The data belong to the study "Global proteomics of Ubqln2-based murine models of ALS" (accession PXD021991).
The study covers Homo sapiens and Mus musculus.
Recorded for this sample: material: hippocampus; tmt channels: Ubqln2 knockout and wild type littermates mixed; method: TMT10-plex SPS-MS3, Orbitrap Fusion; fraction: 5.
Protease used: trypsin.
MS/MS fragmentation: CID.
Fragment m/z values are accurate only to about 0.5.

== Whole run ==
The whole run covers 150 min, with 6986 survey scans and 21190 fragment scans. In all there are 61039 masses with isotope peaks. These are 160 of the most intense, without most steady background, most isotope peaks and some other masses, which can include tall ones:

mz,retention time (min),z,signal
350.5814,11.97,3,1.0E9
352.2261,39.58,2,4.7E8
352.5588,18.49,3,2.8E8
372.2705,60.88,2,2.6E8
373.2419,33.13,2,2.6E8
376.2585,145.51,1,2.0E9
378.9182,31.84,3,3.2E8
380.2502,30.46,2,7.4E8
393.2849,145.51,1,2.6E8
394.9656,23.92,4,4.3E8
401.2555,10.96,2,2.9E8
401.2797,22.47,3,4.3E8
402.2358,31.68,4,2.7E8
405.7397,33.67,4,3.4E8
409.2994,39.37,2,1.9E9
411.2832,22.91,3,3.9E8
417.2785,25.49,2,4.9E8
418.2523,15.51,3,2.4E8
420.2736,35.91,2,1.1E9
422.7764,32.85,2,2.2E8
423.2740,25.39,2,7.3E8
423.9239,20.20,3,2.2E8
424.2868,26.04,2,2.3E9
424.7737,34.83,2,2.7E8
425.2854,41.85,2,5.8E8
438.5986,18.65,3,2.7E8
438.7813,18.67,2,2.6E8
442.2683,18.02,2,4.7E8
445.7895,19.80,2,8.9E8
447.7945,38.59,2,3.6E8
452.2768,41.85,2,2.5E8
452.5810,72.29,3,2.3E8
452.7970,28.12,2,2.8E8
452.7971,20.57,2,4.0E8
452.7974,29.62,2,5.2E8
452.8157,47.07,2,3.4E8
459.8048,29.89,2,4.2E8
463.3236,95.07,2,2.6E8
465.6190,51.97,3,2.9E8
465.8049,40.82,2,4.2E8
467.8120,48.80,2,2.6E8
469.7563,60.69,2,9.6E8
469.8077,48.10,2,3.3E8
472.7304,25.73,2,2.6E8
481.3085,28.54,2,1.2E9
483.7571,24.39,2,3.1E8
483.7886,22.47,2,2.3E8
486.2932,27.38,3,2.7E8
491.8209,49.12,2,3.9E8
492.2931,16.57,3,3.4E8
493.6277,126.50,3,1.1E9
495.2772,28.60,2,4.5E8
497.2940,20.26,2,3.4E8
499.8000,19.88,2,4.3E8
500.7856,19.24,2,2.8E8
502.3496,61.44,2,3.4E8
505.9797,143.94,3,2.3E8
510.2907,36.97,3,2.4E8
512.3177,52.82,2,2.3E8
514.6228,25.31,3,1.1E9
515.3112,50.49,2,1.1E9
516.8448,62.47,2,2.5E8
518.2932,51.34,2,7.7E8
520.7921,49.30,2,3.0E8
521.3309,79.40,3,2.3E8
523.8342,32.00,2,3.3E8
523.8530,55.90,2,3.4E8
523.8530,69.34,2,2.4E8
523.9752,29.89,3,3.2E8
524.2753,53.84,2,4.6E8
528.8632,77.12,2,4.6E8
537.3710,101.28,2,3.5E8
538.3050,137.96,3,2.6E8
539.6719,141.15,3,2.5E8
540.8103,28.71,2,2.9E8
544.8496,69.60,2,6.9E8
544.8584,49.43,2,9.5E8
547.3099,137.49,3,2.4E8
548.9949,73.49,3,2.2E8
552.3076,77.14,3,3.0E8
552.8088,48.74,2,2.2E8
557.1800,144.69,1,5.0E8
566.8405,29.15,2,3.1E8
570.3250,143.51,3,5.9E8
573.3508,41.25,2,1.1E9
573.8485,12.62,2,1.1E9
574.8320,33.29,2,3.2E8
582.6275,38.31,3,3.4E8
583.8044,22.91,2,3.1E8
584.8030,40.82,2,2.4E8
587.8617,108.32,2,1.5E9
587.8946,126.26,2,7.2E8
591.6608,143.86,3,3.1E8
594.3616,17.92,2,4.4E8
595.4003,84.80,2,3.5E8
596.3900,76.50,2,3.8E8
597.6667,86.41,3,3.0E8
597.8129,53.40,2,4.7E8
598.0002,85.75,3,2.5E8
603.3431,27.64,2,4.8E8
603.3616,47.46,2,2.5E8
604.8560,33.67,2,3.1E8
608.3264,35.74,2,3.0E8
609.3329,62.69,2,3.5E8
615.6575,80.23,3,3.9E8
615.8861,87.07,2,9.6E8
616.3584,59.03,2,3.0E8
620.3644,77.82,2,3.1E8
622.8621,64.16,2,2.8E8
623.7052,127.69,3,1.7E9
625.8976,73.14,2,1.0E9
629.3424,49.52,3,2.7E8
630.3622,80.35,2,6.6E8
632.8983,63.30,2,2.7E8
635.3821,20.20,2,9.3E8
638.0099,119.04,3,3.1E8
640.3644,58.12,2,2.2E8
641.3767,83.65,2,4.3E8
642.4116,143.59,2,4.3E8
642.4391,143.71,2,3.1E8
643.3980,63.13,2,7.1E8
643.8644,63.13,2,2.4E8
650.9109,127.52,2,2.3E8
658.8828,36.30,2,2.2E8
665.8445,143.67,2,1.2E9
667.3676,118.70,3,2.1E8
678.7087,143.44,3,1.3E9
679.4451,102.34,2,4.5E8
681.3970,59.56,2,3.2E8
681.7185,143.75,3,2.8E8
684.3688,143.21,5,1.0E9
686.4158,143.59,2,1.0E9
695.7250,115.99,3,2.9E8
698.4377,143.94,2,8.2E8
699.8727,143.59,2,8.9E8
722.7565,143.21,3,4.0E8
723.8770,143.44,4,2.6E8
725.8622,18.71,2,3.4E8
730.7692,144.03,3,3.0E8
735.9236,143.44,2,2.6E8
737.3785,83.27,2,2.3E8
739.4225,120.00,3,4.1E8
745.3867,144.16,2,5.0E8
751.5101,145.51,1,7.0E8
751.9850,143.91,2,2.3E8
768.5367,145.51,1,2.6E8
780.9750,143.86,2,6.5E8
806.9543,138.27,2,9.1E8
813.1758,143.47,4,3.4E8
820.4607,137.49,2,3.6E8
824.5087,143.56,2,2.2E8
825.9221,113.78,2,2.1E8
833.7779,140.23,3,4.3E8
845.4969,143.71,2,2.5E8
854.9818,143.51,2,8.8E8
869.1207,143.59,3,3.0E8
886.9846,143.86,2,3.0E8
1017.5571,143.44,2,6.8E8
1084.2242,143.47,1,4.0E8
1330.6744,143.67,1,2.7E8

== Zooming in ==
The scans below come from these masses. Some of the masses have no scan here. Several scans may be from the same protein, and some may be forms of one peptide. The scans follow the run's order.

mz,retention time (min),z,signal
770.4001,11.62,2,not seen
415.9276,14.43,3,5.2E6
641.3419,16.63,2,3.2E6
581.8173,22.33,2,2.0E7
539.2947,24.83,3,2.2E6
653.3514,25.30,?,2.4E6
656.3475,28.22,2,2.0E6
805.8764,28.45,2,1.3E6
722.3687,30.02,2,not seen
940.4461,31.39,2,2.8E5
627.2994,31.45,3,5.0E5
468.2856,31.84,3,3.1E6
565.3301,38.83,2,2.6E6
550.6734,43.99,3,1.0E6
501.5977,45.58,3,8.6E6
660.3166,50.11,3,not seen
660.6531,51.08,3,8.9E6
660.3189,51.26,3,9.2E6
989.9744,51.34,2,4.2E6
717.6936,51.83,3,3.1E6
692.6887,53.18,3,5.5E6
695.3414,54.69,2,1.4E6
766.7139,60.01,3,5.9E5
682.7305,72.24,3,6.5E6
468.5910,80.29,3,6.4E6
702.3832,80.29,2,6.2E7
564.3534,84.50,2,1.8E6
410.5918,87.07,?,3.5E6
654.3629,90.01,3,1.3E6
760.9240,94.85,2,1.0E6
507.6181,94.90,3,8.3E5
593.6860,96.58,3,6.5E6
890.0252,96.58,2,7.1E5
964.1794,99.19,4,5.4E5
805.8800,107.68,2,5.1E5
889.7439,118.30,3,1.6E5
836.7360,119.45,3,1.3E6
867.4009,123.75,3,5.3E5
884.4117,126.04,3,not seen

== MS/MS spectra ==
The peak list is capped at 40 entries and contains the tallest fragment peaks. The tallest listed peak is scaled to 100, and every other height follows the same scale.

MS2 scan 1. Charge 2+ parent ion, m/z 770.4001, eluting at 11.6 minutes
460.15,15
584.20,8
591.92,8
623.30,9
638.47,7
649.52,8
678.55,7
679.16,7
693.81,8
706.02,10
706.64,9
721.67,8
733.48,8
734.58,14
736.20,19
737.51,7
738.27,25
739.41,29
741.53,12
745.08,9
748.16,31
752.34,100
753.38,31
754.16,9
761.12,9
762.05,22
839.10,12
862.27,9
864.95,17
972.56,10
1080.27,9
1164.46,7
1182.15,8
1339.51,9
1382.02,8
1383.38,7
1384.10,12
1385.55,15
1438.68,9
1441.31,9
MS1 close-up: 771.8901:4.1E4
Ranking:
1. [TMT6plex]-TESQEGSSEK[TMT6plex], 0.90
Source protein: GON-4-like protein (Gon4l, Q9DB00)
Peak identities:
| m/z | ion |
|---|---|
| 460.15 | b2+ |
| 591.92 | y3+ |
| 679.16 | y4+ |
| 736.20 | y5+ |
| 761.12 | p-H2O++ |
| 1080.27 | y8+ |
| 1164.46 | b9+ |

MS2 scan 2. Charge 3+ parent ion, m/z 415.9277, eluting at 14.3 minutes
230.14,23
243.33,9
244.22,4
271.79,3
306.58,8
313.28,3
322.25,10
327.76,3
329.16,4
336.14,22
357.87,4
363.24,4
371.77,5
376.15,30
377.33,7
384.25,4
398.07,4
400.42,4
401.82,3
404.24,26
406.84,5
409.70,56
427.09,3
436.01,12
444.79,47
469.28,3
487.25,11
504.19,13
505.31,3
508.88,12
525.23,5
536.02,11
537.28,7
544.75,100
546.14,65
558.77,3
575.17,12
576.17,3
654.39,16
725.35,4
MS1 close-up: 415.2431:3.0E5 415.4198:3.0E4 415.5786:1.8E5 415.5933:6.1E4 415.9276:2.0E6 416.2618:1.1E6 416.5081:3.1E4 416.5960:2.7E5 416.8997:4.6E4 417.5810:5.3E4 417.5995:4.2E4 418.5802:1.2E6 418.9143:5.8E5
Ranking:
1. [TMT6plex]-VRGEAQK[TMT6plex], 0.99
Source protein: Exocyst complex component 6B (Exoc6b, A6H5Z3)
Peak identities:
| m/z | ion |
|---|---|
| 243.33 | b2++ |
| 329.16 | b1+ |
| 336.14 | b4++ |
| 371.77 | b5++ |
| 376.15 | y1+ |
| 377.33 | y1+ isotope |
| 409.70 | p-H2O+++ |
| 436.01 | b6++ |
| 487.25 | y2-NH3+ |
| 504.19 | y2+ |
| 505.31 | y2+ isotope |
| 525.23 | b3-NH3+ |
| 575.17 | y3+ |
| 576.17 | y3+ isotope |

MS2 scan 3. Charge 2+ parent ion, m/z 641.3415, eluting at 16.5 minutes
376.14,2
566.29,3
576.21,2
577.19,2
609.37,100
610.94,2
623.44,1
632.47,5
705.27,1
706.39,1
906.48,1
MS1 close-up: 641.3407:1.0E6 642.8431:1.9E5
Ranking:
1. [TMT6plex]-MSEEAEK[TMT6plex], 0.70
Peak identities:
| m/z | ion |
|---|---|
| 376.14 | y1+ |
| 576.21 | y3+ |
| 632.47 | p-H2O++ |

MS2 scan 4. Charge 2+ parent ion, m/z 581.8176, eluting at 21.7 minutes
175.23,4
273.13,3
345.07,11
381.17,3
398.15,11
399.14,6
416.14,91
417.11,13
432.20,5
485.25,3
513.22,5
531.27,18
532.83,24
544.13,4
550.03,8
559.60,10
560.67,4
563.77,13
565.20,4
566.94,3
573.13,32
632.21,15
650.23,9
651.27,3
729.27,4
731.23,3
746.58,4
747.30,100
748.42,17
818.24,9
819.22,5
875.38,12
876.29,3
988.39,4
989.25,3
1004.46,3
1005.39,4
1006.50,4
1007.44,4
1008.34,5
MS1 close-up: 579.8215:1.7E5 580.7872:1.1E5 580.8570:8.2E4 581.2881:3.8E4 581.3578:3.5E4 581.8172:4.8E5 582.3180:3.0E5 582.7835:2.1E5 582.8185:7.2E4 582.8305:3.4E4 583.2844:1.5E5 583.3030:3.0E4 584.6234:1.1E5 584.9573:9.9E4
Ranking:
1. [TMT6plex]-DSVTN[Deamidated]QIR, 0.99
Source protein: Receptor-type tyrosine-protein phosphatase zeta (Ptprz1, B9EKR1)
Peak identities:
| m/z | ion |
|---|---|
| 175.23 | y1+ |
| 345.07 | b1+ |
| 398.15 | y3-H2O+ |
| 416.14 | y3+ |
| 417.11 | y3+ isotope |
| 432.20 | b2+ |
| 531.27 | b3+ or y4+ |
| 573.13 | p-H2O++ |
| 632.21 | y5+ or b4+ |
| 729.27 | b5-H2O+ |
| 731.23 | y6+ |
| 747.30 | b5+ |
| 748.42 | b5+ isotope |
| 818.24 | y7+ |
| 819.22 | y7+ isotope |
| 875.38 | b6+ |
| 876.29 | b6+ isotope |
| 988.39 | b7+ |
| 989.25 | b7+ isotope |

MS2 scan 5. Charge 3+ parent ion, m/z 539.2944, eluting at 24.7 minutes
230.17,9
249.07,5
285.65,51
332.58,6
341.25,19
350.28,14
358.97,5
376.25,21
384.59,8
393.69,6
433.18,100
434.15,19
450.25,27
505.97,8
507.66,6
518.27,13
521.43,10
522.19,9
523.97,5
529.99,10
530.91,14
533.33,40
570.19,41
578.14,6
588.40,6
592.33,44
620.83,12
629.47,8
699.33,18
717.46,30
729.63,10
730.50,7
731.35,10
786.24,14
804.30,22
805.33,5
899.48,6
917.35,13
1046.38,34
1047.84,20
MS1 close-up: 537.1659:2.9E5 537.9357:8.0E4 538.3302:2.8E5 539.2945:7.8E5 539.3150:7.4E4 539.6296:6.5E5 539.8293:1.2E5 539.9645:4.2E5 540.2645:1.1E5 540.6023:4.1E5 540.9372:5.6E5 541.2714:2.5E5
Ranking:
1. [TMT6plex]-EQTESIEHGK[TMT6plex], 0.99
Source protein: Protein piccolo (Pclo, Q9QYX7)
Peak identities:
| m/z | ion |
|---|---|
| 285.65 | y3++ |
| 350.28 | y4++ |
| 376.25 | y1+ |
| 393.69 | b5-H2O++ |
| 433.18 | y2+ |
| 434.15 | y2+ isotope |
| 450.25 | y6++ or b6-H2O++ |
| 523.97 | b7++ |
| 533.33 | p-H2O+++ |
| 570.19 | y3+ |
| 588.40 | b3+ |
| 592.33 | b8++ |
| 620.83 | b9++ |
| 629.47 | y9++ |
| 699.33 | y4+ |
| 786.24 | b5-H2O+ |
| 804.30 | b5+ |
| 805.33 | b5+ isotope |
| 899.48 | y6+ |
| 917.35 | b6+ |
| 1046.38 | b7+ |

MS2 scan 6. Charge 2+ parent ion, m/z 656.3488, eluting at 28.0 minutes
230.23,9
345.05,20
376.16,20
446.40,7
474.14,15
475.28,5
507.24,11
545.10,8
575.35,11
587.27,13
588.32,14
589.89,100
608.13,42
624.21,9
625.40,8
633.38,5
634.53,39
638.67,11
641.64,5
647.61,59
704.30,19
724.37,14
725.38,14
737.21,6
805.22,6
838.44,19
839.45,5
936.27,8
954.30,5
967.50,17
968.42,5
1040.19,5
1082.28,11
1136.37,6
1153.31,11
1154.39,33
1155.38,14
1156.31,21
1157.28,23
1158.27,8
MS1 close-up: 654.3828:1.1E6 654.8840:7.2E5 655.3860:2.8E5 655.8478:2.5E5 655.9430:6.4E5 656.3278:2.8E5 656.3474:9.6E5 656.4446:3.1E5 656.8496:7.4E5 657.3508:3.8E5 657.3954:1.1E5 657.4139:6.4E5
Ranking:
1. [TMT6plex]-DETETMK[TMT6plex], 0.99
Source protein: R3H domain containing 1 (R3hdm1, E9Q9Q2)
Peak identities:
| m/z | ion |
|---|---|
| 345.05 | b1+ |
| 376.16 | y1+ |
| 446.40 | a2+ |
| 474.14 | b2+ |
| 475.28 | b2+ isotope |
| 507.24 | y2+ |
| 575.35 | b3+ |
| 608.13 | y3+ |
| 647.61 | p-H2O++ |
| 704.30 | b4+ |
| 737.21 | y4+ |
| 805.22 | b5+ |
| 838.44 | y5+ |
| 839.45 | y5+ isotope |
| 936.27 | b6+ |
| 967.50 | y6+ |
| 968.42 | y6+ isotope |

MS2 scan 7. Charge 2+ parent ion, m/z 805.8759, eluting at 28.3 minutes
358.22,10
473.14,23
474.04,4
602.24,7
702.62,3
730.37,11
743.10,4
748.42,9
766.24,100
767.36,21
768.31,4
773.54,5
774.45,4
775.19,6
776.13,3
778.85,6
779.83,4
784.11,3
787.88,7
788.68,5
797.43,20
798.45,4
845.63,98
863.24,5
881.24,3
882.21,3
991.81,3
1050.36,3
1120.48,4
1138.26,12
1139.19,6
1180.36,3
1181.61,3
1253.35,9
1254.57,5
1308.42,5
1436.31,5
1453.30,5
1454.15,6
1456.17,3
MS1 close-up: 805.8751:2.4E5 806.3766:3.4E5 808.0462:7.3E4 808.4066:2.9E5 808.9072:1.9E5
Ranking:
1. [TMT6plex]-QDEQN[Deamidated]GFMQQR, 0.98
Source protein: Protein piccolo (Pclo, Q9QYX7)
Peak identities:
| m/z | ion |
|---|---|
| 358.22 | b1+ |
| 473.14 | b2+ |
| 474.04 | b2+ isotope |
| 602.24 | b3+ |
| 730.37 | b4+ |
| 766.24 | y6+ |
| 767.36 | y6+ isotope |
| 845.63 | b5+ |
| 863.24 | y7-H2O+ |
| 881.24 | y7+ |
| 1120.48 | y9-H2O+ |
| 1138.26 | y9+ |
| 1139.19 | y9+ isotope |
| 1180.36 | b8+ |
| 1253.35 | y10+ |
| 1308.42 | b9+ |

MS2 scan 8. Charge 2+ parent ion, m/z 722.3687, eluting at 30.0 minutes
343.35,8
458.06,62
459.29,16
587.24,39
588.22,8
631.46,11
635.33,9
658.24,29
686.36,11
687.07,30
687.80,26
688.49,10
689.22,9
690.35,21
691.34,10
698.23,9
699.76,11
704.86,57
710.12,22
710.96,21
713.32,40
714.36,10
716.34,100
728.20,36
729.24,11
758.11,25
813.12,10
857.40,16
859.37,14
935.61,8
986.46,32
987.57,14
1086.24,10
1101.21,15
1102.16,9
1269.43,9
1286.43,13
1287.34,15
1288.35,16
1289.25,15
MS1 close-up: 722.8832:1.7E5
Ranking:
1. [TMT6plex]-LDEEPPGQSSR, 0.99
Source protein: Microtubule-associated serine/threonine-protein kinase 2 (Mast2, Q60592)
Peak identities:
| m/z | ion |
|---|---|
| 343.35 | b1+ |
| 458.06 | b2+ |
| 587.24 | b3+ |
| 588.22 | b3+ isotope |
| 631.46 | y6+ |
| 698.23 | b4-H2O+ |
| 713.32 | p-H2O++ |
| 716.34 | b4+ |
| 728.20 | y7+ |
| 729.24 | y7+ isotope |
| 857.40 | y8+ |
| 986.46 | y9+ |
| 987.57 | y9+ isotope |
| 1101.21 | y10+ |
| 1102.16 | y10+ isotope |
| 1269.43 | b10+ |

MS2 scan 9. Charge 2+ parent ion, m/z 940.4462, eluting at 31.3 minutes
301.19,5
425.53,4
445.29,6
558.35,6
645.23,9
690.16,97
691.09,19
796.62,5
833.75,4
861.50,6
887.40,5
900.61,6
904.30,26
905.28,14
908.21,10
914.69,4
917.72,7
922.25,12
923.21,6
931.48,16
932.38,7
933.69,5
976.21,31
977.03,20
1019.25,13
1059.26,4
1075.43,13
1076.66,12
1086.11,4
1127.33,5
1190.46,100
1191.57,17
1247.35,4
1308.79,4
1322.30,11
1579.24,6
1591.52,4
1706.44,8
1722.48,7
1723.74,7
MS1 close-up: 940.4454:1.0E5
Ranking:
1. [TMT6plex]-AGSLSSEDVDGSQENR, 0.99
Source protein: Biorientation of chromosomes in cell division protein 1-like 1 (Bod1l, E9Q6J5)
Peak identities:
| m/z | ion |
|---|---|
| 301.19 | b1+ |
| 445.29 | b3+ |
| 558.35 | b4+ |
| 645.23 | b5+ |
| 690.16 | y6+ |
| 691.09 | y6+ isotope |
| 861.50 | b7+ |
| 887.40 | y8-NH3+ |
| 904.30 | y8+ |
| 905.28 | y8+ isotope |
| 931.48 | p-H2O++ |
| 976.21 | b8+ |
| 977.03 | b8+ isotope |
| 1019.25 | y9+ |
| 1075.43 | b9+ |
| 1190.46 | b10+ |
| 1191.57 | b10+ isotope |
| 1247.35 | b11+ |
| 1322.30 | y12+ |
| 1591.52 | b14+ |

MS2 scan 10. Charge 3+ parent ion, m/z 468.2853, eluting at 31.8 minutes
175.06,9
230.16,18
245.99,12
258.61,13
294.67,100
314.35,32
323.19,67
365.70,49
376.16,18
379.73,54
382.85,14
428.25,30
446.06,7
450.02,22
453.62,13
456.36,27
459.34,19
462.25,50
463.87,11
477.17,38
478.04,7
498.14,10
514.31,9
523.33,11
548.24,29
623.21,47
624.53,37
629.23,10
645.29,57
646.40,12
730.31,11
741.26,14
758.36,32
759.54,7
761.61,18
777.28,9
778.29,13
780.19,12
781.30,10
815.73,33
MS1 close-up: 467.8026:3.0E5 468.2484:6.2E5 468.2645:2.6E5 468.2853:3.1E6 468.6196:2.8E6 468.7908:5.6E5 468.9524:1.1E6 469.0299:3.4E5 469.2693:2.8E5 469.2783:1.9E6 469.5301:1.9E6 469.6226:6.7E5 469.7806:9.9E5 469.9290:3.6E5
Ranking:
1. [TMT6plex]-RSN[Deamidated]GLPATK[TMT6plex], 0.55
Source protein: Protein piccolo (Pclo, Q9QYX7), if the peptide is right
Peak identities:
| m/z | ion |
|---|---|
| 294.67 | b3++ |
| 323.19 | b4++ or y4++ |
| 376.16 | y1+ |
| 379.73 | b5++ or y5++ |
| 428.25 | b6++ |
| 462.25 | p-H2O+++ |
| 463.87 | b7++ |
| 477.17 | y2+ |
| 478.04 | y2+ isotope |
| 514.31 | b8++ |
| 548.24 | y3+ |
| 645.29 | y4+ or b4+ |
| 741.26 | b5-NH3+ or y5-NH3+ |
| 758.36 | y5+ or b5+ |

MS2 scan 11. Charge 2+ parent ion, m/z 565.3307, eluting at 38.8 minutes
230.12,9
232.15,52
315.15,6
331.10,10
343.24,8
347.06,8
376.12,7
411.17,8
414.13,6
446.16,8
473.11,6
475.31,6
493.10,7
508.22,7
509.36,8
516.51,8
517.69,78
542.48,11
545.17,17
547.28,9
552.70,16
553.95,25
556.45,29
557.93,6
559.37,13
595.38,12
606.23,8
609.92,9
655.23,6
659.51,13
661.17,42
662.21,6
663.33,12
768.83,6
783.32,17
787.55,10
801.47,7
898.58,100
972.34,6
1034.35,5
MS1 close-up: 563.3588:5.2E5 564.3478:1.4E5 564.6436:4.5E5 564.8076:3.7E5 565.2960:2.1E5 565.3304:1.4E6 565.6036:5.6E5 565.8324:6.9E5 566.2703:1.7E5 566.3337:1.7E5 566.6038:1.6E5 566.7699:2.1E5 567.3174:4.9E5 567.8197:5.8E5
Ranking:
1. [TMT6plex]-IAQLQDGR, 0.99
Source protein: Transmembrane protein 132B (TMEM132B, Q14DG7, Homo sapiens)
Peak identities:
| m/z | ion |
|---|---|
| 232.15 | y2+ |
| 315.15 | a1+ |
| 343.24 | b1+ |
| 347.06 | y3+ |
| 414.13 | b2+ |
| 475.31 | y4+ |
| 542.48 | b3+ |
| 556.45 | p-H2O++ |
| 783.32 | b5+ |
| 787.55 | y7+ |
| 898.58 | b6+ |

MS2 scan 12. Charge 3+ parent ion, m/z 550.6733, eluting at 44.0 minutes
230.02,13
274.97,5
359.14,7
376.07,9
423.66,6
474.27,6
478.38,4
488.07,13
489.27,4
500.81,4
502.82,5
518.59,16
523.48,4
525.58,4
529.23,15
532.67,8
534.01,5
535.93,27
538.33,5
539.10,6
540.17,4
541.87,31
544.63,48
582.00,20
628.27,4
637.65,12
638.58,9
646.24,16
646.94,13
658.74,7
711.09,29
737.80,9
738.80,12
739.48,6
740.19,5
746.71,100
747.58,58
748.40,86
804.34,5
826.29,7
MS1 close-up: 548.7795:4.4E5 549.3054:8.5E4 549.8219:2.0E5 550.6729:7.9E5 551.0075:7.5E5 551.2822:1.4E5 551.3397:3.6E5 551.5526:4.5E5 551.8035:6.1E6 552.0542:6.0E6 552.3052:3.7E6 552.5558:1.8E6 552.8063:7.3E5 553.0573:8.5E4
Ranking:
1. [TMT6plex]-EEGTGTLK[TMT6plex]K[TMT6plex], 0.99
Source protein: Talin-2 (Tln2, Q71LX4)
Peak identities:
| m/z | ion |
|---|---|
| 376.07 | y1+ |
| 423.66 | y3++ |
| 474.27 | y4++ |
| 488.07 | b2+ |
| 502.82 | y5++ |
| 544.63 | p-H2O+++ |
| 582.00 | y7++ |
| 628.27 | b4-H2O+ |
| 646.24 | b4+ or y8++ |
| 804.34 | b6+ |

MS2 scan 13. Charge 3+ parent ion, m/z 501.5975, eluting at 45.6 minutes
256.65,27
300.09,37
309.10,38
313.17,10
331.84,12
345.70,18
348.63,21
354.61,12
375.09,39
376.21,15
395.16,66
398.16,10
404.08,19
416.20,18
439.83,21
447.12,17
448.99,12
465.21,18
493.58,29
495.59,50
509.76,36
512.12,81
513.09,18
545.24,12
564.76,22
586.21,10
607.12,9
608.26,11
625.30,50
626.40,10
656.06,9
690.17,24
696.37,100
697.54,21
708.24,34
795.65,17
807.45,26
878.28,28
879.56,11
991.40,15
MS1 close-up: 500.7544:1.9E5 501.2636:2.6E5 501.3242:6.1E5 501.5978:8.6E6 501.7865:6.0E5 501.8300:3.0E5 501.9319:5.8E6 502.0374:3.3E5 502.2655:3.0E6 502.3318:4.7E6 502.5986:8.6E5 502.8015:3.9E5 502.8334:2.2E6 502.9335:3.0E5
Ranking:
1. [TMT6plex]-GC[Carbamidomethyl]C[Carbamidomethyl]TVALHSIR, 0.99
Source protein: Syntaphilin (Snph, Q80U23)
Peak identities:
| m/z | ion |
|---|---|
| 256.65 | y4++ |
| 313.17 | y5++ |
| 348.63 | y6++ |
| 375.09 | y3+ |
| 395.16 | b5-H2O++ |
| 398.16 | y7++ |
| 404.08 | b5++ |
| 439.83 | b6++ or y8-H2O++ |
| 447.12 | b2+ |
| 448.99 | y8++ |
| 495.59 | p-H2O+++ |
| 512.12 | y4+ |
| 513.09 | y4+ isotope |
| 564.76 | b8++ |
| 607.12 | b3+ |
| 608.26 | b9++ or y5-NH3+ |
| 625.30 | y5+ |
| 626.40 | y5+ isotope |
| 656.06 | b10-H2O++ |
| 690.17 | b4-H2O+ |
| 696.37 | y6+ |
| 697.54 | y6+ isotope |
| 708.24 | b4+ |
| 807.45 | b5+ |
| 878.28 | b6+ |
| 991.40 | b7+ |

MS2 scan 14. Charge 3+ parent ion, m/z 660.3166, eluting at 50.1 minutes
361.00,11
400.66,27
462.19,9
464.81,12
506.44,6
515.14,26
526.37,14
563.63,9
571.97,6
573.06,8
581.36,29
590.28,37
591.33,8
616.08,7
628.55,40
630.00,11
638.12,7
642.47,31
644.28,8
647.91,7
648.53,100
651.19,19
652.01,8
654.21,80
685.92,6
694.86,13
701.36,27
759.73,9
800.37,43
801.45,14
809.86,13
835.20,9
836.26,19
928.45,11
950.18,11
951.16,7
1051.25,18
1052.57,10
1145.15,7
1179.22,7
Ranking:
1. [TMT6plex]-IVDSGVQTDDEETADR, 0.99
Source protein: Protein piccolo (Pclo, Q9QYX7)
Peak identities:
| m/z | ion |
|---|---|
| 361.00 | y3+ |
| 400.66 | b6++ |
| 462.19 | y4+ |
| 464.81 | b7++ |
| 506.44 | b8-H2O++ |
| 515.14 | b8++ |
| 526.37 | y9++ |
| 563.63 | b9-H2O++ |
| 581.36 | y10-H2O++ |
| 590.28 | y10++ |
| 644.28 | b4+ |
| 654.21 | p-H2O+++ |
| 685.92 | b11-H2O++ |
| 694.86 | b11++ |
| 701.36 | b5+ |
| 759.73 | b12++ |
| 800.37 | b6+ |
| 801.45 | b6+ isotope |
| 809.86 | b13++ or y15-H2O++ |
| 835.20 | y7+ |
| 836.26 | b14-H2O++ |
| 928.45 | b7+ |
| 950.18 | y8+ |
| 951.16 | y8+ isotope |
| 1051.25 | y9+ |

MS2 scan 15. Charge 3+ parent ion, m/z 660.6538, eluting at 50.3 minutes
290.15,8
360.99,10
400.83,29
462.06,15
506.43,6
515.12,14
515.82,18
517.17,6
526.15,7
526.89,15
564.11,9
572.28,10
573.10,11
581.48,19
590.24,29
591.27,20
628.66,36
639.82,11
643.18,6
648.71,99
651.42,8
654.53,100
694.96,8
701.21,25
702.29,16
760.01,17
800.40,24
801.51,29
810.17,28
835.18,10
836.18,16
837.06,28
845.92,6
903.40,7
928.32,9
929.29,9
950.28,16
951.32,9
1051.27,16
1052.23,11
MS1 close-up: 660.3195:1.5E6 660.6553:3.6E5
Ranking:
1. [TMT6plex]-IVDSGVQTDDEETADR with an M+1 precursor, 0.99
Source protein: Protein piccolo (Pclo, Q9QYX7)
Peak identities:
| m/z | ion |
|---|---|
| 290.15 | y2+ |
| 360.99 | y3+ |
| 462.06 | y4+ |
| 506.43 | b8-H2O++ |
| 515.12 | b8++ |
| 517.17 | y9-H2O++ |
| 526.15 | y9++ |
| 573.10 | y5-H2O+ or b9++ |
| 590.24 | y10++ |
| 639.82 | y11++ |
| 654.53 | p-H2O+++ |
| 694.96 | b11++ |
| 701.21 | b5+ |
| 800.40 | b6+ |
| 835.18 | y7+ |
| 903.40 | b15++ |
| 928.32 | b7+ |
| 950.28 | y8+ |
| 951.32 | y8+ isotope |
| 1051.27 | y9+ |
| 1052.23 | y9+ isotope |

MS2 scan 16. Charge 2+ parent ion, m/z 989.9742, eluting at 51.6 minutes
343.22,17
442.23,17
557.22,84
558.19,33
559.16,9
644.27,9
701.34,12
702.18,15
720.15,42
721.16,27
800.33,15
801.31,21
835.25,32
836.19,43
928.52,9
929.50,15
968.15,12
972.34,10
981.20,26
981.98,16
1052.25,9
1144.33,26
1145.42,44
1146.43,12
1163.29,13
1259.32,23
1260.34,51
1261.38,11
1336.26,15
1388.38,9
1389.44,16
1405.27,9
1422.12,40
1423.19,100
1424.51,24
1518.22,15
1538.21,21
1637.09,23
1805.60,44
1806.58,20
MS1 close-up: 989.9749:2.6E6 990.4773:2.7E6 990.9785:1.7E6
The same neutral mass as scan 14, in a different charge state, but 2 min later. Recurring here: that scan's b4+, b5+, b6+, b7+ and y7+.
Ranking:
1. [TMT6plex]-IVDSGVQTDDEETADR, 0.99
Source protein: Protein piccolo (Pclo, Q9QYX7)
Peak identities:
| m/z | ion |
|---|---|
| 343.22 | b1+ |
| 442.23 | b2+ |
| 557.22 | b3+ |
| 558.19 | b3+ isotope |
| 644.27 | b4+ |
| 701.34 | b5+ |
| 702.18 | y6-H2O+ |
| 720.15 | y6+ |
| 800.33 | b6+ |
| 835.25 | y7+ |
| 928.52 | b7+ |
| 981.20 | p-H2O++ |
| 1144.33 | b9+ |
| 1259.32 | b10+ |
| 1388.38 | b11+ |
| 1422.12 | y13+ |

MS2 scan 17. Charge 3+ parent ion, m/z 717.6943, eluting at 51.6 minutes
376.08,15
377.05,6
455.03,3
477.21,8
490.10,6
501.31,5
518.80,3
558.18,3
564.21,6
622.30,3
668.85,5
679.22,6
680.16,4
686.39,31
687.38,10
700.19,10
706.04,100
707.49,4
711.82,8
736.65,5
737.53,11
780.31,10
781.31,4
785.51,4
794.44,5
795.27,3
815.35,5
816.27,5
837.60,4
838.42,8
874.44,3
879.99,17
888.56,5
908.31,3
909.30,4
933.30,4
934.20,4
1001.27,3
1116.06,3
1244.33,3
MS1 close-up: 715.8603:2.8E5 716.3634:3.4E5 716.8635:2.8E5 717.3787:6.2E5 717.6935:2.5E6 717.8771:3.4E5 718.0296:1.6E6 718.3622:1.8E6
Ranking:
1. [TMT6plex]-EMPVEGQDQQTDSTK[TMT6plex], 0.99
Source protein: RAS protein activator like 2 (Rasal2, E9PW37)
Peak identities:
| m/z | ion |
|---|---|
| 376.08 | y1+ |
| 377.05 | y1+ isotope |
| 477.21 | y2+ |
| 490.10 | b2+ |
| 518.80 | y7++ |
| 558.18 | b8++ |
| 564.21 | y3+ |
| 622.30 | b9++ |
| 668.85 | y10++ |
| 679.22 | y4+ |
| 680.16 | y4+ isotope |
| 686.39 | b10++ |
| 711.82 | p-H2O+++ |
| 736.65 | b11++ |
| 780.31 | y5+ |
| 781.31 | y5+ isotope |
| 794.44 | b12++ |
| 815.35 | b5+ |
| 908.31 | y6+ |

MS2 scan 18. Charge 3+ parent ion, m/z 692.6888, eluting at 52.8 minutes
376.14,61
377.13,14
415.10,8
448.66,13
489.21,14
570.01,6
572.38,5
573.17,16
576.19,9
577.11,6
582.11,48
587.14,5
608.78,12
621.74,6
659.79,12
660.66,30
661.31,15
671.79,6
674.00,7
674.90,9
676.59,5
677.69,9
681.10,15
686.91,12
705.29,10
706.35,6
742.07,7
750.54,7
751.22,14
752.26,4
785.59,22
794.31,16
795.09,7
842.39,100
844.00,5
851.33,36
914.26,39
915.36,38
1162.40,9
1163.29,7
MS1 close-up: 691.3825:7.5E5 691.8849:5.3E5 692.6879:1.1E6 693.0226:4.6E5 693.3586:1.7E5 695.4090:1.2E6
Ranking:
1. [TMT6plex]-NAPEDSAPSGSEESLK[TMT6plex], 0.90
Source protein: Receptor-type tyrosine-protein phosphatase zeta (Ptprz1, B9EKR1)
Peak identities:
| m/z | ion |
|---|---|
| 376.14 | y1+ |
| 377.13 | y1+ isotope |
| 415.10 | b2+ |
| 489.21 | y2+ |
| 573.17 | y9-NH3++ or y9-H2O++ |
| 576.19 | y3+ |
| 582.11 | y9++ |
| 608.78 | y10-NH3++ or y10-H2O++ |
| 621.74 | b11++ |
| 660.66 | y11++ |
| 677.69 | b12-H2O++ or b12-NH3++ |
| 705.29 | y4+ |
| 706.35 | y4+ isotope |
| 751.22 | b13++ |
| 794.31 | b14++ |
| 851.33 | b15++ |
| 914.26 | b7+ |
| 1162.40 | y9+ |
| 1163.29 | y9+ isotope |

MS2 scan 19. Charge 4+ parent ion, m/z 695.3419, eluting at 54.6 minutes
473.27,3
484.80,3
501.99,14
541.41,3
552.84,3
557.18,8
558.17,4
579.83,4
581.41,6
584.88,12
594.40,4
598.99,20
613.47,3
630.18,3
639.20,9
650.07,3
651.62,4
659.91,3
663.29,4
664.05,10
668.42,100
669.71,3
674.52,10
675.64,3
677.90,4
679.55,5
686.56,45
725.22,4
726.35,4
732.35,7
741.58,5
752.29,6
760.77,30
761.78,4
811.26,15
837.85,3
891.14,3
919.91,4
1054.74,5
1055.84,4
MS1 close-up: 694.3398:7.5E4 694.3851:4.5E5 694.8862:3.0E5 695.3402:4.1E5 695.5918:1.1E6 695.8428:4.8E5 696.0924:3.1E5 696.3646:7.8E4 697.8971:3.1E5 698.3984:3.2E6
Ranking: no reliable match

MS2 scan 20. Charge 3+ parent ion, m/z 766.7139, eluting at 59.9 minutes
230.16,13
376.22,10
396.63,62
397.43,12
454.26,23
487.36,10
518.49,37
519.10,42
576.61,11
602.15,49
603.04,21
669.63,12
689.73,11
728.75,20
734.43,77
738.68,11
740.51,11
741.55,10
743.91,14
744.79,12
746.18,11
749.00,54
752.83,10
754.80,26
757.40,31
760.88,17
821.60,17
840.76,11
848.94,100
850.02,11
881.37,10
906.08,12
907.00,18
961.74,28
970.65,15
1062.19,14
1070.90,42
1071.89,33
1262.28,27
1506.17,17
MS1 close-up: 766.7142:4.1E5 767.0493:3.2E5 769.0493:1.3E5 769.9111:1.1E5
Ranking:
1. [TMT6plex]-QEDSQGSGEDEDFIRK[TMT6plex], 0.99
Source protein: Protein piccolo (Pclo, Q9QYX7)
Peak identities:
| m/z | ion |
|---|---|
| 376.22 | y1+ |
| 396.63 | y4++ |
| 454.26 | y5++ |
| 519.10 | y6++ |
| 602.15 | b3+ |
| 603.04 | b3+ isotope |
| 669.63 | y9++ |
| 760.88 | p-H2O+++ |
| 848.94 | y13++ |
| 906.08 | y14++ |
| 961.74 | b15++ or y15-H2O++ |
| 970.65 | y15++ |
| 1262.28 | b10+ |

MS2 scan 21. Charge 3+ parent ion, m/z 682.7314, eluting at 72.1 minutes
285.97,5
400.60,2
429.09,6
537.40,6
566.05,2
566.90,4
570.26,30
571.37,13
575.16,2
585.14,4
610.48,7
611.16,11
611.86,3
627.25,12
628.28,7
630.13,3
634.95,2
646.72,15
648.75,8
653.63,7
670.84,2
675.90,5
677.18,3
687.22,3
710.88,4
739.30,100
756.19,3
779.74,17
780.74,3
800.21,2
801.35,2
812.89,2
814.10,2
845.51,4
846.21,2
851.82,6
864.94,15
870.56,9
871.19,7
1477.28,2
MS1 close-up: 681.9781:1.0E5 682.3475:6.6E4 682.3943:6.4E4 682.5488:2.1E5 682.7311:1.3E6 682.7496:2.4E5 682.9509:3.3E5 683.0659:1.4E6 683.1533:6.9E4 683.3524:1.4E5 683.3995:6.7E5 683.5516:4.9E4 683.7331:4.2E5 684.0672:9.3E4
Ranking:
1. [TMT6plex]-QAPPPSQTLAAQGPPK[TMT6plex], 0.60
Source protein: Protein piccolo (Pclo, Q9QYX7), if the peptide is right
Peak identities:
| m/z | ion |
|---|---|
| 429.09 | b2+ |
| 570.26 | y3+ |
| 571.37 | y3+ isotope |
| 575.16 | b9++ |
| 611.16 | b10++ or y10-H2O++ |
| 627.25 | y4+ |
| 646.72 | b11++ |
| 739.30 | b13++ |

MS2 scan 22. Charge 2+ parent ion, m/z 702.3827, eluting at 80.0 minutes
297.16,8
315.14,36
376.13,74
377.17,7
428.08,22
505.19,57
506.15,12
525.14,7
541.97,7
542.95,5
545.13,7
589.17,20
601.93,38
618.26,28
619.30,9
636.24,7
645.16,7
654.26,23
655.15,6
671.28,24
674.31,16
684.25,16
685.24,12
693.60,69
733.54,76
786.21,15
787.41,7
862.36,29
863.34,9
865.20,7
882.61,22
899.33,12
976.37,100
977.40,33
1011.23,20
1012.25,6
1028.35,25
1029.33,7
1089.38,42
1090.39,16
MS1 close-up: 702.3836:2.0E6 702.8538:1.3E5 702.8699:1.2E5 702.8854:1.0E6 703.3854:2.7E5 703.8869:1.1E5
Ranking:
1. NSLLNEDLEK[TMT6plex], 0.99
Source protein: Protein kinase C and casein kinase substrate in neurons protein 1 (Pacsin1, Q61644)
Peak identities:
| m/z | ion |
|---|---|
| 297.16 | b3-H2O+ |
| 315.14 | b3+ |
| 376.13 | y1+ |
| 377.17 | y1+ isotope |
| 428.08 | b4+ |
| 505.19 | y2+ |
| 506.15 | y2+ isotope |
| 525.14 | b5-NH3+ |
| 545.13 | y7++ |
| 601.93 | y8++ |
| 618.26 | y3+ |
| 619.30 | y3+ isotope |
| 636.24 | y9-H2O++ |
| 645.16 | y9++ |
| 654.26 | b6-NH3+ |
| 655.15 | b6-NH3+ isotope |
| 671.28 | b6+ |
| 693.60 | p-H2O++ |
| 786.21 | b7+ |
| 787.41 | b7+ isotope |
| 862.36 | y5+ |
| 863.34 | y5+ isotope |
| 899.33 | b8+ |
| 976.37 | y6+ |
| 977.40 | y6+ isotope |
| 1028.35 | b9+ |
| 1029.33 | b9+ isotope |
| 1089.38 | y7+ |
| 1090.39 | y7+ isotope |

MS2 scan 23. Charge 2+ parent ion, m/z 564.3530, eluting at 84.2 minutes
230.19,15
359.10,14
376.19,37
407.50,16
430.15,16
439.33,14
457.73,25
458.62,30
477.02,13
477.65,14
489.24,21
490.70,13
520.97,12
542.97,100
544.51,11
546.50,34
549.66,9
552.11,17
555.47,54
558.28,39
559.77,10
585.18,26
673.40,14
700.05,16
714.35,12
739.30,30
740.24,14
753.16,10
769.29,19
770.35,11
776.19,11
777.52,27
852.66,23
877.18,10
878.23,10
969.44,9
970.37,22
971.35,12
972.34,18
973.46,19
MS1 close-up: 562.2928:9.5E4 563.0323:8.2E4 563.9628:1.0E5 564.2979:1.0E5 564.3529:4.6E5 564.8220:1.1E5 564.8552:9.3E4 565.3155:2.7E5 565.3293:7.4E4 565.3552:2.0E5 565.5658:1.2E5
Ranking:
1. [TMT6plex]-EALPVLTR, 0.95
Source protein: Ubiquitin thioesterase OTU1 (Yod1, Q8CB27)
Peak identities:
| m/z | ion |
|---|---|
| 359.10 | b1+ |
| 376.19 | y7-H2O++ |
| 430.15 | b2+ |
| 542.97 | b3+ |
| 555.47 | p-H2O++ |
| 585.18 | y5+ |
| 739.30 | b5+ |
| 740.24 | b5+ isotope |
| 769.29 | y7+ |
| 770.35 | y7+ isotope |

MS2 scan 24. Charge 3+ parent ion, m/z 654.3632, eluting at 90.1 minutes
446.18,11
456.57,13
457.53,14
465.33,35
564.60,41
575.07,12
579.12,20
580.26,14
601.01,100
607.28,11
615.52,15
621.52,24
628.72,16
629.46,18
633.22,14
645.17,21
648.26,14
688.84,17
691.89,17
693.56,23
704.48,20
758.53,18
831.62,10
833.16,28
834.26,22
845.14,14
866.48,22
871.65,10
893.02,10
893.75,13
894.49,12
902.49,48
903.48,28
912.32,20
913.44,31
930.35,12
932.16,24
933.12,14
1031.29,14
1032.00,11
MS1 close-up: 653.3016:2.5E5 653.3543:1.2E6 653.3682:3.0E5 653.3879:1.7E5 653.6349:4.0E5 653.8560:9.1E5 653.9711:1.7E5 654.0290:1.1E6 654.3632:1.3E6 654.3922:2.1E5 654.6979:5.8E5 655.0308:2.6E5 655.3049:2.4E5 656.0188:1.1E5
Ranking:
1. [TMT6plex]-SEEEEVVPPRPPLPR with an M+1 precursor, 0.99
Source protein: Pleckstrin homology domain containing, family A member 5 (Plekha5, E9Q6H8)
Peak identities:
| m/z | ion |
|---|---|
| 446.18 | b2+ |
| 465.33 | y8++ |
| 564.60 | b8++ or y10++ |
| 575.07 | b3+ |
| 579.12 | y5+ |
| 628.72 | y11++ |
| 693.56 | y12++ |
| 833.16 | b5+ |
| 845.14 | b13++ |
| 893.75 | b14++ |
| 932.16 | b6+ |
| 933.12 | b6+ isotope |
| 1031.29 | b7+ |

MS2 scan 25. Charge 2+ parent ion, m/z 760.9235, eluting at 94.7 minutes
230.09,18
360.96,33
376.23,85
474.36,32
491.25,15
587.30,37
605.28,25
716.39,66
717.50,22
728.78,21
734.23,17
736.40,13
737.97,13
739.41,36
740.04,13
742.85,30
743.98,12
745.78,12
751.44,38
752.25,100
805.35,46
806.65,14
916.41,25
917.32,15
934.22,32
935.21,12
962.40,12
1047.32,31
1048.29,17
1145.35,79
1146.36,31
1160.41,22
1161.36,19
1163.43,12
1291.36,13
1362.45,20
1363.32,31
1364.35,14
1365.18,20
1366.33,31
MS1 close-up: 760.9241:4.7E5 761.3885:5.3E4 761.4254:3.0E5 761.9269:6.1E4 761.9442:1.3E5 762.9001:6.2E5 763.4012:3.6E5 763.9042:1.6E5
Ranking:
1. [TMT6plex]-MLLEAENDK[TMT6plex], 0.99
Source protein: Protein furry homolog (Fry, E9Q8I9)
Peak identities:
| m/z | ion |
|---|---|
| 360.96 | b1+ |
| 376.23 | y1+ |
| 474.36 | b2+ |
| 491.25 | y2+ |
| 587.30 | b3+ |
| 605.28 | y3+ |
| 716.39 | b4+ |
| 717.50 | b4+ isotope |
| 734.23 | y4+ |
| 752.25 | p-H2O++ |
| 805.35 | y5+ |
| 916.41 | b6+ |
| 917.32 | b6+ isotope |
| 934.22 | y6+ |
| 935.21 | y6+ isotope |
| 1047.32 | y7+ |
| 1048.29 | y7+ isotope |
| 1145.35 | b8+ |
| 1146.36 | b8+ isotope |
| 1160.41 | y8+ |
| 1161.36 | y8+ isotope |

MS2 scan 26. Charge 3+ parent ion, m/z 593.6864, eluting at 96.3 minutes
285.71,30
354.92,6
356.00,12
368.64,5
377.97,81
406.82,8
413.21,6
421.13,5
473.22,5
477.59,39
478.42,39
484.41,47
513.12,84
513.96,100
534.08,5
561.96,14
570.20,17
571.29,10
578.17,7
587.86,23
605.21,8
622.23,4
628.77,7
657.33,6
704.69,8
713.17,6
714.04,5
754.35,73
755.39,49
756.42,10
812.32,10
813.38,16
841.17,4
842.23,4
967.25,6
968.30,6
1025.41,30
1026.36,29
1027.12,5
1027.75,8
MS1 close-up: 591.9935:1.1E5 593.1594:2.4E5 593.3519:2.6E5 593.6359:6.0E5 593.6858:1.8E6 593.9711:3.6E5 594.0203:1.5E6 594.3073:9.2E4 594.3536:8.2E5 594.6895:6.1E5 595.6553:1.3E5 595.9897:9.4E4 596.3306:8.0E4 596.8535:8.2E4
Ranking:
1. [TMT6plex]-ADPTVQLAPSPPK[TMT6plex], 0.99
Source protein: Protein piccolo (Pclo, Q9QYX7)
Peak identities:
| m/z | ion |
|---|---|
| 285.71 | y3++ |
| 377.97 | y5++ |
| 413.21 | y6++ |
| 421.13 | b6++ |
| 473.22 | y2+ |
| 477.59 | b7++ |
| 513.12 | b3+ or b8++ |
| 561.96 | b9++ |
| 570.20 | y3+ |
| 587.86 | p-H2O+++ |
| 605.21 | b10++ |
| 657.33 | y4+ |
| 713.17 | b5+ |
| 754.35 | y5+ |
| 841.17 | b6+ |
| 1025.41 | b8+ |

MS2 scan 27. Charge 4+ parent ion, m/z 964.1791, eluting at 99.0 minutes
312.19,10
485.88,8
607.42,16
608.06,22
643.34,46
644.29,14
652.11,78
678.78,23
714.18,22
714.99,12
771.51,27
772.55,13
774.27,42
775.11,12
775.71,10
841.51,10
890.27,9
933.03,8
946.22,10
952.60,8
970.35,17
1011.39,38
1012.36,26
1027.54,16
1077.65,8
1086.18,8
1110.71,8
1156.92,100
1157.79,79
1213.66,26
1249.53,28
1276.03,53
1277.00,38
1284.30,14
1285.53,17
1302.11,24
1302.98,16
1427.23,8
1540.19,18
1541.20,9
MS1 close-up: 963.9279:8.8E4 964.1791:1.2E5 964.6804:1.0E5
Ranking: no reliable match

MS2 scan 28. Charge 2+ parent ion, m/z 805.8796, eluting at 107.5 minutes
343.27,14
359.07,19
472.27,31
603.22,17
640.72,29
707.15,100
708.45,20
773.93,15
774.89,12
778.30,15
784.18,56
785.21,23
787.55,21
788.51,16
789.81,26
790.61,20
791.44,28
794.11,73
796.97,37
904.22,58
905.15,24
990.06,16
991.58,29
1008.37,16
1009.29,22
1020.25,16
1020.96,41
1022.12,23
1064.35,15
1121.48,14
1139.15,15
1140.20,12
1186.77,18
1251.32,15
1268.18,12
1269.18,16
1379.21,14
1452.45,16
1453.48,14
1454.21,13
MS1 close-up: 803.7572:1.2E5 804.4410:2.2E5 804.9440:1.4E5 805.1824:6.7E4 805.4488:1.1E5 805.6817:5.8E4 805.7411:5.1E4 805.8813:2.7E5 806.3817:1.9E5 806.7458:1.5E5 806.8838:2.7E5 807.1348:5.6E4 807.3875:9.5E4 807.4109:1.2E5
Ranking:
1. [TMT6plex]-IEMWDSMQEGR, 0.99
Source protein: Selenoprotein S (Selenos, Q9BCZ4)
Peak identities:
| m/z | ion |
|---|---|
| 343.27 | b1+ |
| 472.27 | b2+ |
| 603.22 | b3+ |
| 707.15 | y6+ |
| 796.97 | p-H2O++ |
| 904.22 | b5+ |
| 905.15 | b5+ isotope |
| 991.58 | b6+ |
| 1008.37 | y8+ |
| 1121.48 | y9-H2O+ |

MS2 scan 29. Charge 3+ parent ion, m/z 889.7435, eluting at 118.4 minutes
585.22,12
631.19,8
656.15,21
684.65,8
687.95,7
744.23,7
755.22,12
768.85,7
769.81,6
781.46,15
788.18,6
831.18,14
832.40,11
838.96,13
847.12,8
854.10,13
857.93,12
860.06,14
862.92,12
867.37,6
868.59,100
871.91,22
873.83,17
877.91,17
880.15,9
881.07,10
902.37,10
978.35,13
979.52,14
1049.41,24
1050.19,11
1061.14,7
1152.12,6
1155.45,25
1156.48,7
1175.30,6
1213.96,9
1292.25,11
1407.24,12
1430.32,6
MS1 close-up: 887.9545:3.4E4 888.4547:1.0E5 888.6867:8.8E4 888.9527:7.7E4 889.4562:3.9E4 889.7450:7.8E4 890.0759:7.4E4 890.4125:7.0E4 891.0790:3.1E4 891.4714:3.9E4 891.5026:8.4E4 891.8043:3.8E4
Ranking:
1. [TMT6plex]-QPDNFFAGGEDC[Carbamidomethyl]VVM[Oxidation]VAHESGR, 0.99
Source protein: Neurocan core protein (Ncan, P55066)
Peak identities:
| m/z | ion |
|---|---|
| 585.22 | y5+ |
| 631.19 | y11++ |
| 656.15 | y6+ |
| 755.22 | y7+ |
| 781.46 | y14++ |
| 831.18 | b5+ |
| 902.37 | y8+ |
| 978.35 | b6+ |
| 1049.41 | b7+ or y19++ |
| 1155.45 | y21++ |
| 1175.30 | b19++ |

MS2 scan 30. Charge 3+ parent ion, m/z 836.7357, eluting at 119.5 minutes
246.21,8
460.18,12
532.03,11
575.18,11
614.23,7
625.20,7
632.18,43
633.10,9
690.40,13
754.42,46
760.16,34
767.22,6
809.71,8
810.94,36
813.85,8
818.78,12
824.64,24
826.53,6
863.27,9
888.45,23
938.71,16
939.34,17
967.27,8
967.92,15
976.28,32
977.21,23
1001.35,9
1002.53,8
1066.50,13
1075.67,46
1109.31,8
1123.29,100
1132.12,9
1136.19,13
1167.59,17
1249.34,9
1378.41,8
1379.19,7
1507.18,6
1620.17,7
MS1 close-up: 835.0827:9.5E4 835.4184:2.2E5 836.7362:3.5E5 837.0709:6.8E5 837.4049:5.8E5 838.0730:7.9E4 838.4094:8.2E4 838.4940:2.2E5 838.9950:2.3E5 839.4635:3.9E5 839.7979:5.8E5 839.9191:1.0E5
Ranking:
1. [TMT6plex]-DTGEC[Carbamidomethyl]AIC[Carbamidomethyl]LEELQQGDTIAR, 0.99
Source protein: E3 ubiquitin-protein ligase ZNRF2 (Znrf2, Q71FD5)
Peak identities:
| m/z | ion |
|---|---|
| 246.21 | y2+ |
| 460.18 | y4+ |
| 575.18 | y5+ |
| 625.20 | b9++ |
| 632.18 | y6+ or b4+ |
| 754.42 | b11++ |
| 760.16 | y7+ |
| 767.22 | y13++ |
| 810.94 | b12++ |
| 863.27 | b6+ |
| 888.45 | y8+ |
| 938.71 | y16++ or b14++ |
| 967.92 | b15++ |
| 976.28 | b7+ |
| 977.21 | b7+ isotope |
| 1001.35 | y9+ |
| 1066.50 | b17-H2O++ |
| 1075.67 | b17++ |
| 1132.12 | b18++ |
| 1167.59 | b19++ |
| 1249.34 | b9+ |
| 1378.41 | b10+ |

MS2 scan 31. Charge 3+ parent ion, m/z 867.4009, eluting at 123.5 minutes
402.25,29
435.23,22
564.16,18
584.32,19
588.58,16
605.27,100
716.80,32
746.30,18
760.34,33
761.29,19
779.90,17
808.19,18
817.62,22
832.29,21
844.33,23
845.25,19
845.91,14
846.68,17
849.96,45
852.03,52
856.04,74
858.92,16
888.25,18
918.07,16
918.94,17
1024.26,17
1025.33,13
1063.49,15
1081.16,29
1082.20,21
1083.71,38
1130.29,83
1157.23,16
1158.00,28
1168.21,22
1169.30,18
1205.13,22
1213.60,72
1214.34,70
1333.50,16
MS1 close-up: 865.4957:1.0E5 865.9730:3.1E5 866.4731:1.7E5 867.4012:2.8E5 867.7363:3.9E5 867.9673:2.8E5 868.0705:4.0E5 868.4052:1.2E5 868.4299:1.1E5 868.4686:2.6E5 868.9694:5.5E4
Ranking:
1. [TMT6plex]-QIIEMSADEDASGSEDEEFIR, 0.90
Source protein: Protein piccolo (Pclo, Q9QYX7)
Peak identities:
| m/z | ion |
|---|---|
| 435.23 | y3+ |
| 564.16 | y4+ |
| 584.32 | b3+ |
| 716.80 | b11++ |
| 760.34 | b12++ |
| 779.90 | b13-H2O++ |
| 808.19 | y6+ |
| 832.29 | b14++ |
| 844.33 | b5+ |
| 1024.26 | y8+ |
| 1025.33 | y8+ isotope |
| 1081.16 | y9+ |
| 1082.20 | y9+ isotope |
| 1083.71 | b18++ |
| 1157.23 | b19++ |
| 1168.21 | y10+ |
| 1169.30 | y10+ isotope |
| 1213.60 | b20++ |

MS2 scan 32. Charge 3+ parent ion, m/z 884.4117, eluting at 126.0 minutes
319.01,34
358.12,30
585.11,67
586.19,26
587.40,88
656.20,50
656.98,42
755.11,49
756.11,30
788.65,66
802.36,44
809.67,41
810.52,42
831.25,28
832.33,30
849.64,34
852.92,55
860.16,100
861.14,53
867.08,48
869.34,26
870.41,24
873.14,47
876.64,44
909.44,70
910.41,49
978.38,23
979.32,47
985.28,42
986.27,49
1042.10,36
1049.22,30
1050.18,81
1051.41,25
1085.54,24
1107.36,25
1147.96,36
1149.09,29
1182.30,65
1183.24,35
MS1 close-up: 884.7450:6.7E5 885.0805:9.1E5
Relative to scan 29, this peptide measures about 16.00 Da lighter. Shared peaks include scan 29's b5+, b6+, y5+, y6+ and y7+.
Ranking:
1. [TMT6plex]-QPDNFFAGGEDC[Carbamidomethyl]VVMVAHESGR, 0.90
Source protein: Neurocan core protein (Ncan, P55066)
Peak identities:
| m/z | ion |
|---|---|
| 319.01 | y3+ |
| 358.12 | b1+ |
| 585.11 | y5+ |
| 586.19 | y5+ isotope |
| 656.20 | y6+ |
| 755.11 | y7+ |
| 756.11 | y7+ isotope |
| 831.25 | b5+ |
| 869.34 | y8-NH3+ |
| 978.38 | b6+ |
| 985.28 | y9+ |
| 1049.22 | b7+ |
| 1147.96 | y21++ |

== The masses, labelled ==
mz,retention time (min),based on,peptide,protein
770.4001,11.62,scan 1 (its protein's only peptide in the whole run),[TMT6plex]-TESQEGSSEK[TMT6plex],Gon4l (rests on one peptide)
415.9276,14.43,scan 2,[TMT6plex]-VRGEAQK[TMT6plex],Exoc6b
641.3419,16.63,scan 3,[TMT6plex]-MSEEAEK[TMT6plex] (uncertain),-
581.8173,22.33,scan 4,[TMT6plex]-DSVTN[Deamidated]QIR,Ptprz1
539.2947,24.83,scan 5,[TMT6plex]-EQTESIEHGK[TMT6plex],Pclo
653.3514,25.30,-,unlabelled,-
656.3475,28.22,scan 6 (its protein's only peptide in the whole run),[TMT6plex]-DETETMK[TMT6plex],R3hdm1 (rests on one peptide)
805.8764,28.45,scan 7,[TMT6plex]-QDEQN[Deamidated]GFMQQR,Pclo
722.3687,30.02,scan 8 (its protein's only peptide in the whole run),[TMT6plex]-LDEEPPGQSSR,Mast2 (rests on one peptide)
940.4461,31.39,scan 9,[TMT6plex]-AGSLSSEDVDGSQENR,Bod1l
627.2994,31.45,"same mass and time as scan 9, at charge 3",[TMT6plex]-AGSLSSEDVDGSQENR,Bod1l
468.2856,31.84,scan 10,[TMT6plex]-RSN[Deamidated]GLPATK[TMT6plex] (uncertain),"Pclo, if the peptide is right"
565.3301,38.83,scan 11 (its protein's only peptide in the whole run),[TMT6plex]-IAQLQDGR,TMEM132B (rests on one peptide)
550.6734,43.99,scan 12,[TMT6plex]-EEGTGTLK[TMT6plex]K[TMT6plex],Tln2
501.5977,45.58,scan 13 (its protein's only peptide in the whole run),[TMT6plex]-GC[Carbamidomethyl]C[Carbamidomethyl]TVALHSIR,Snph (rests on one peptide)
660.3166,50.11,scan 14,[TMT6plex]-IVDSGVQTDDEETADR,Pclo
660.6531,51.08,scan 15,[TMT6plex]-IVDSGVQTDDEETADR with an M+1 precursor,Pclo
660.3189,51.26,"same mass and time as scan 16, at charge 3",[TMT6plex]-IVDSGVQTDDEETADR,Pclo
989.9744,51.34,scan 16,[TMT6plex]-IVDSGVQTDDEETADR,Pclo
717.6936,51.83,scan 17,[TMT6plex]-EMPVEGQDQQTDSTK[TMT6plex],Rasal2
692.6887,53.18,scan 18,[TMT6plex]-NAPEDSAPSGSEESLK[TMT6plex],Ptprz1
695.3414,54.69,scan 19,unlabelled,-
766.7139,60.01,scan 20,[TMT6plex]-QEDSQGSGEDEDFIRK[TMT6plex],Pclo
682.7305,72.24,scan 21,[TMT6plex]-QAPPPSQTLAAQGPPK[TMT6plex] (uncertain),"Pclo, if the peptide is right"
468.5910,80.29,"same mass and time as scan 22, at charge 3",NSLLNEDLEK[TMT6plex],Pacsin1
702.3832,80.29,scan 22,NSLLNEDLEK[TMT6plex],Pacsin1
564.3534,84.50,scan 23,[TMT6plex]-EALPVLTR,Yod1
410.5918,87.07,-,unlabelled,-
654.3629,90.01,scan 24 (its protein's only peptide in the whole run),[TMT6plex]-SEEEEVVPPRPPLPR with an M+1 precursor,Plekha5 (rests on one peptide)
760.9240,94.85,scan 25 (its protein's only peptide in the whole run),[TMT6plex]-MLLEAENDK[TMT6plex],Fry (rests on one peptide)
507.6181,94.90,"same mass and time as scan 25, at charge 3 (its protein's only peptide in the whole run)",[TMT6plex]-MLLEAENDK[TMT6plex],Fry (rests on one peptide)
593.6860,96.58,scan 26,[TMT6plex]-ADPTVQLAPSPPK[TMT6plex],Pclo
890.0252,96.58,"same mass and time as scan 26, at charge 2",[TMT6plex]-ADPTVQLAPSPPK[TMT6plex],Pclo
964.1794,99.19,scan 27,unlabelled,-
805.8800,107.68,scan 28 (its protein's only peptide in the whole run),[TMT6plex]-IEMWDSMQEGR,Selenos (rests on one peptide)
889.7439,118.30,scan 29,[TMT6plex]-QPDNFFAGGEDC[Carbamidomethyl]VVM[Oxidation]VAHESGR,Ncan
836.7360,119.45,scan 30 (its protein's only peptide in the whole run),[TMT6plex]-DTGEC[Carbamidomethyl]AIC[Carbamidomethyl]LEELQQGDTIAR,Znrf2 (rests on one peptide)
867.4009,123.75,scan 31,[TMT6plex]-QIIEMSADEDASGSEDEEFIR,Pclo
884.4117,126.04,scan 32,[TMT6plex]-QPDNFFAGGEDC[Carbamidomethyl]VVMVAHESGR,Ncan

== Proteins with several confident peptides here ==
- Scans 4 and 18: 2 peptides of Receptor-type tyrosine-protein phosphatase zeta (Ptprz1, B9EKR1). These scans cover residues 448-455 and 637-652 of its 2312 residues.
- Scans 5, 7, 14, 15, 16, 20, 26 and 31: 6 peptides of Protein piccolo (Pclo, Q9QYX7). These scans cover residues 1478-1514, 1912-1922, 3369-3384, 3536-3548 and 4755-4764 of its 5068 residues. Scans 10 and 21 may belong here too.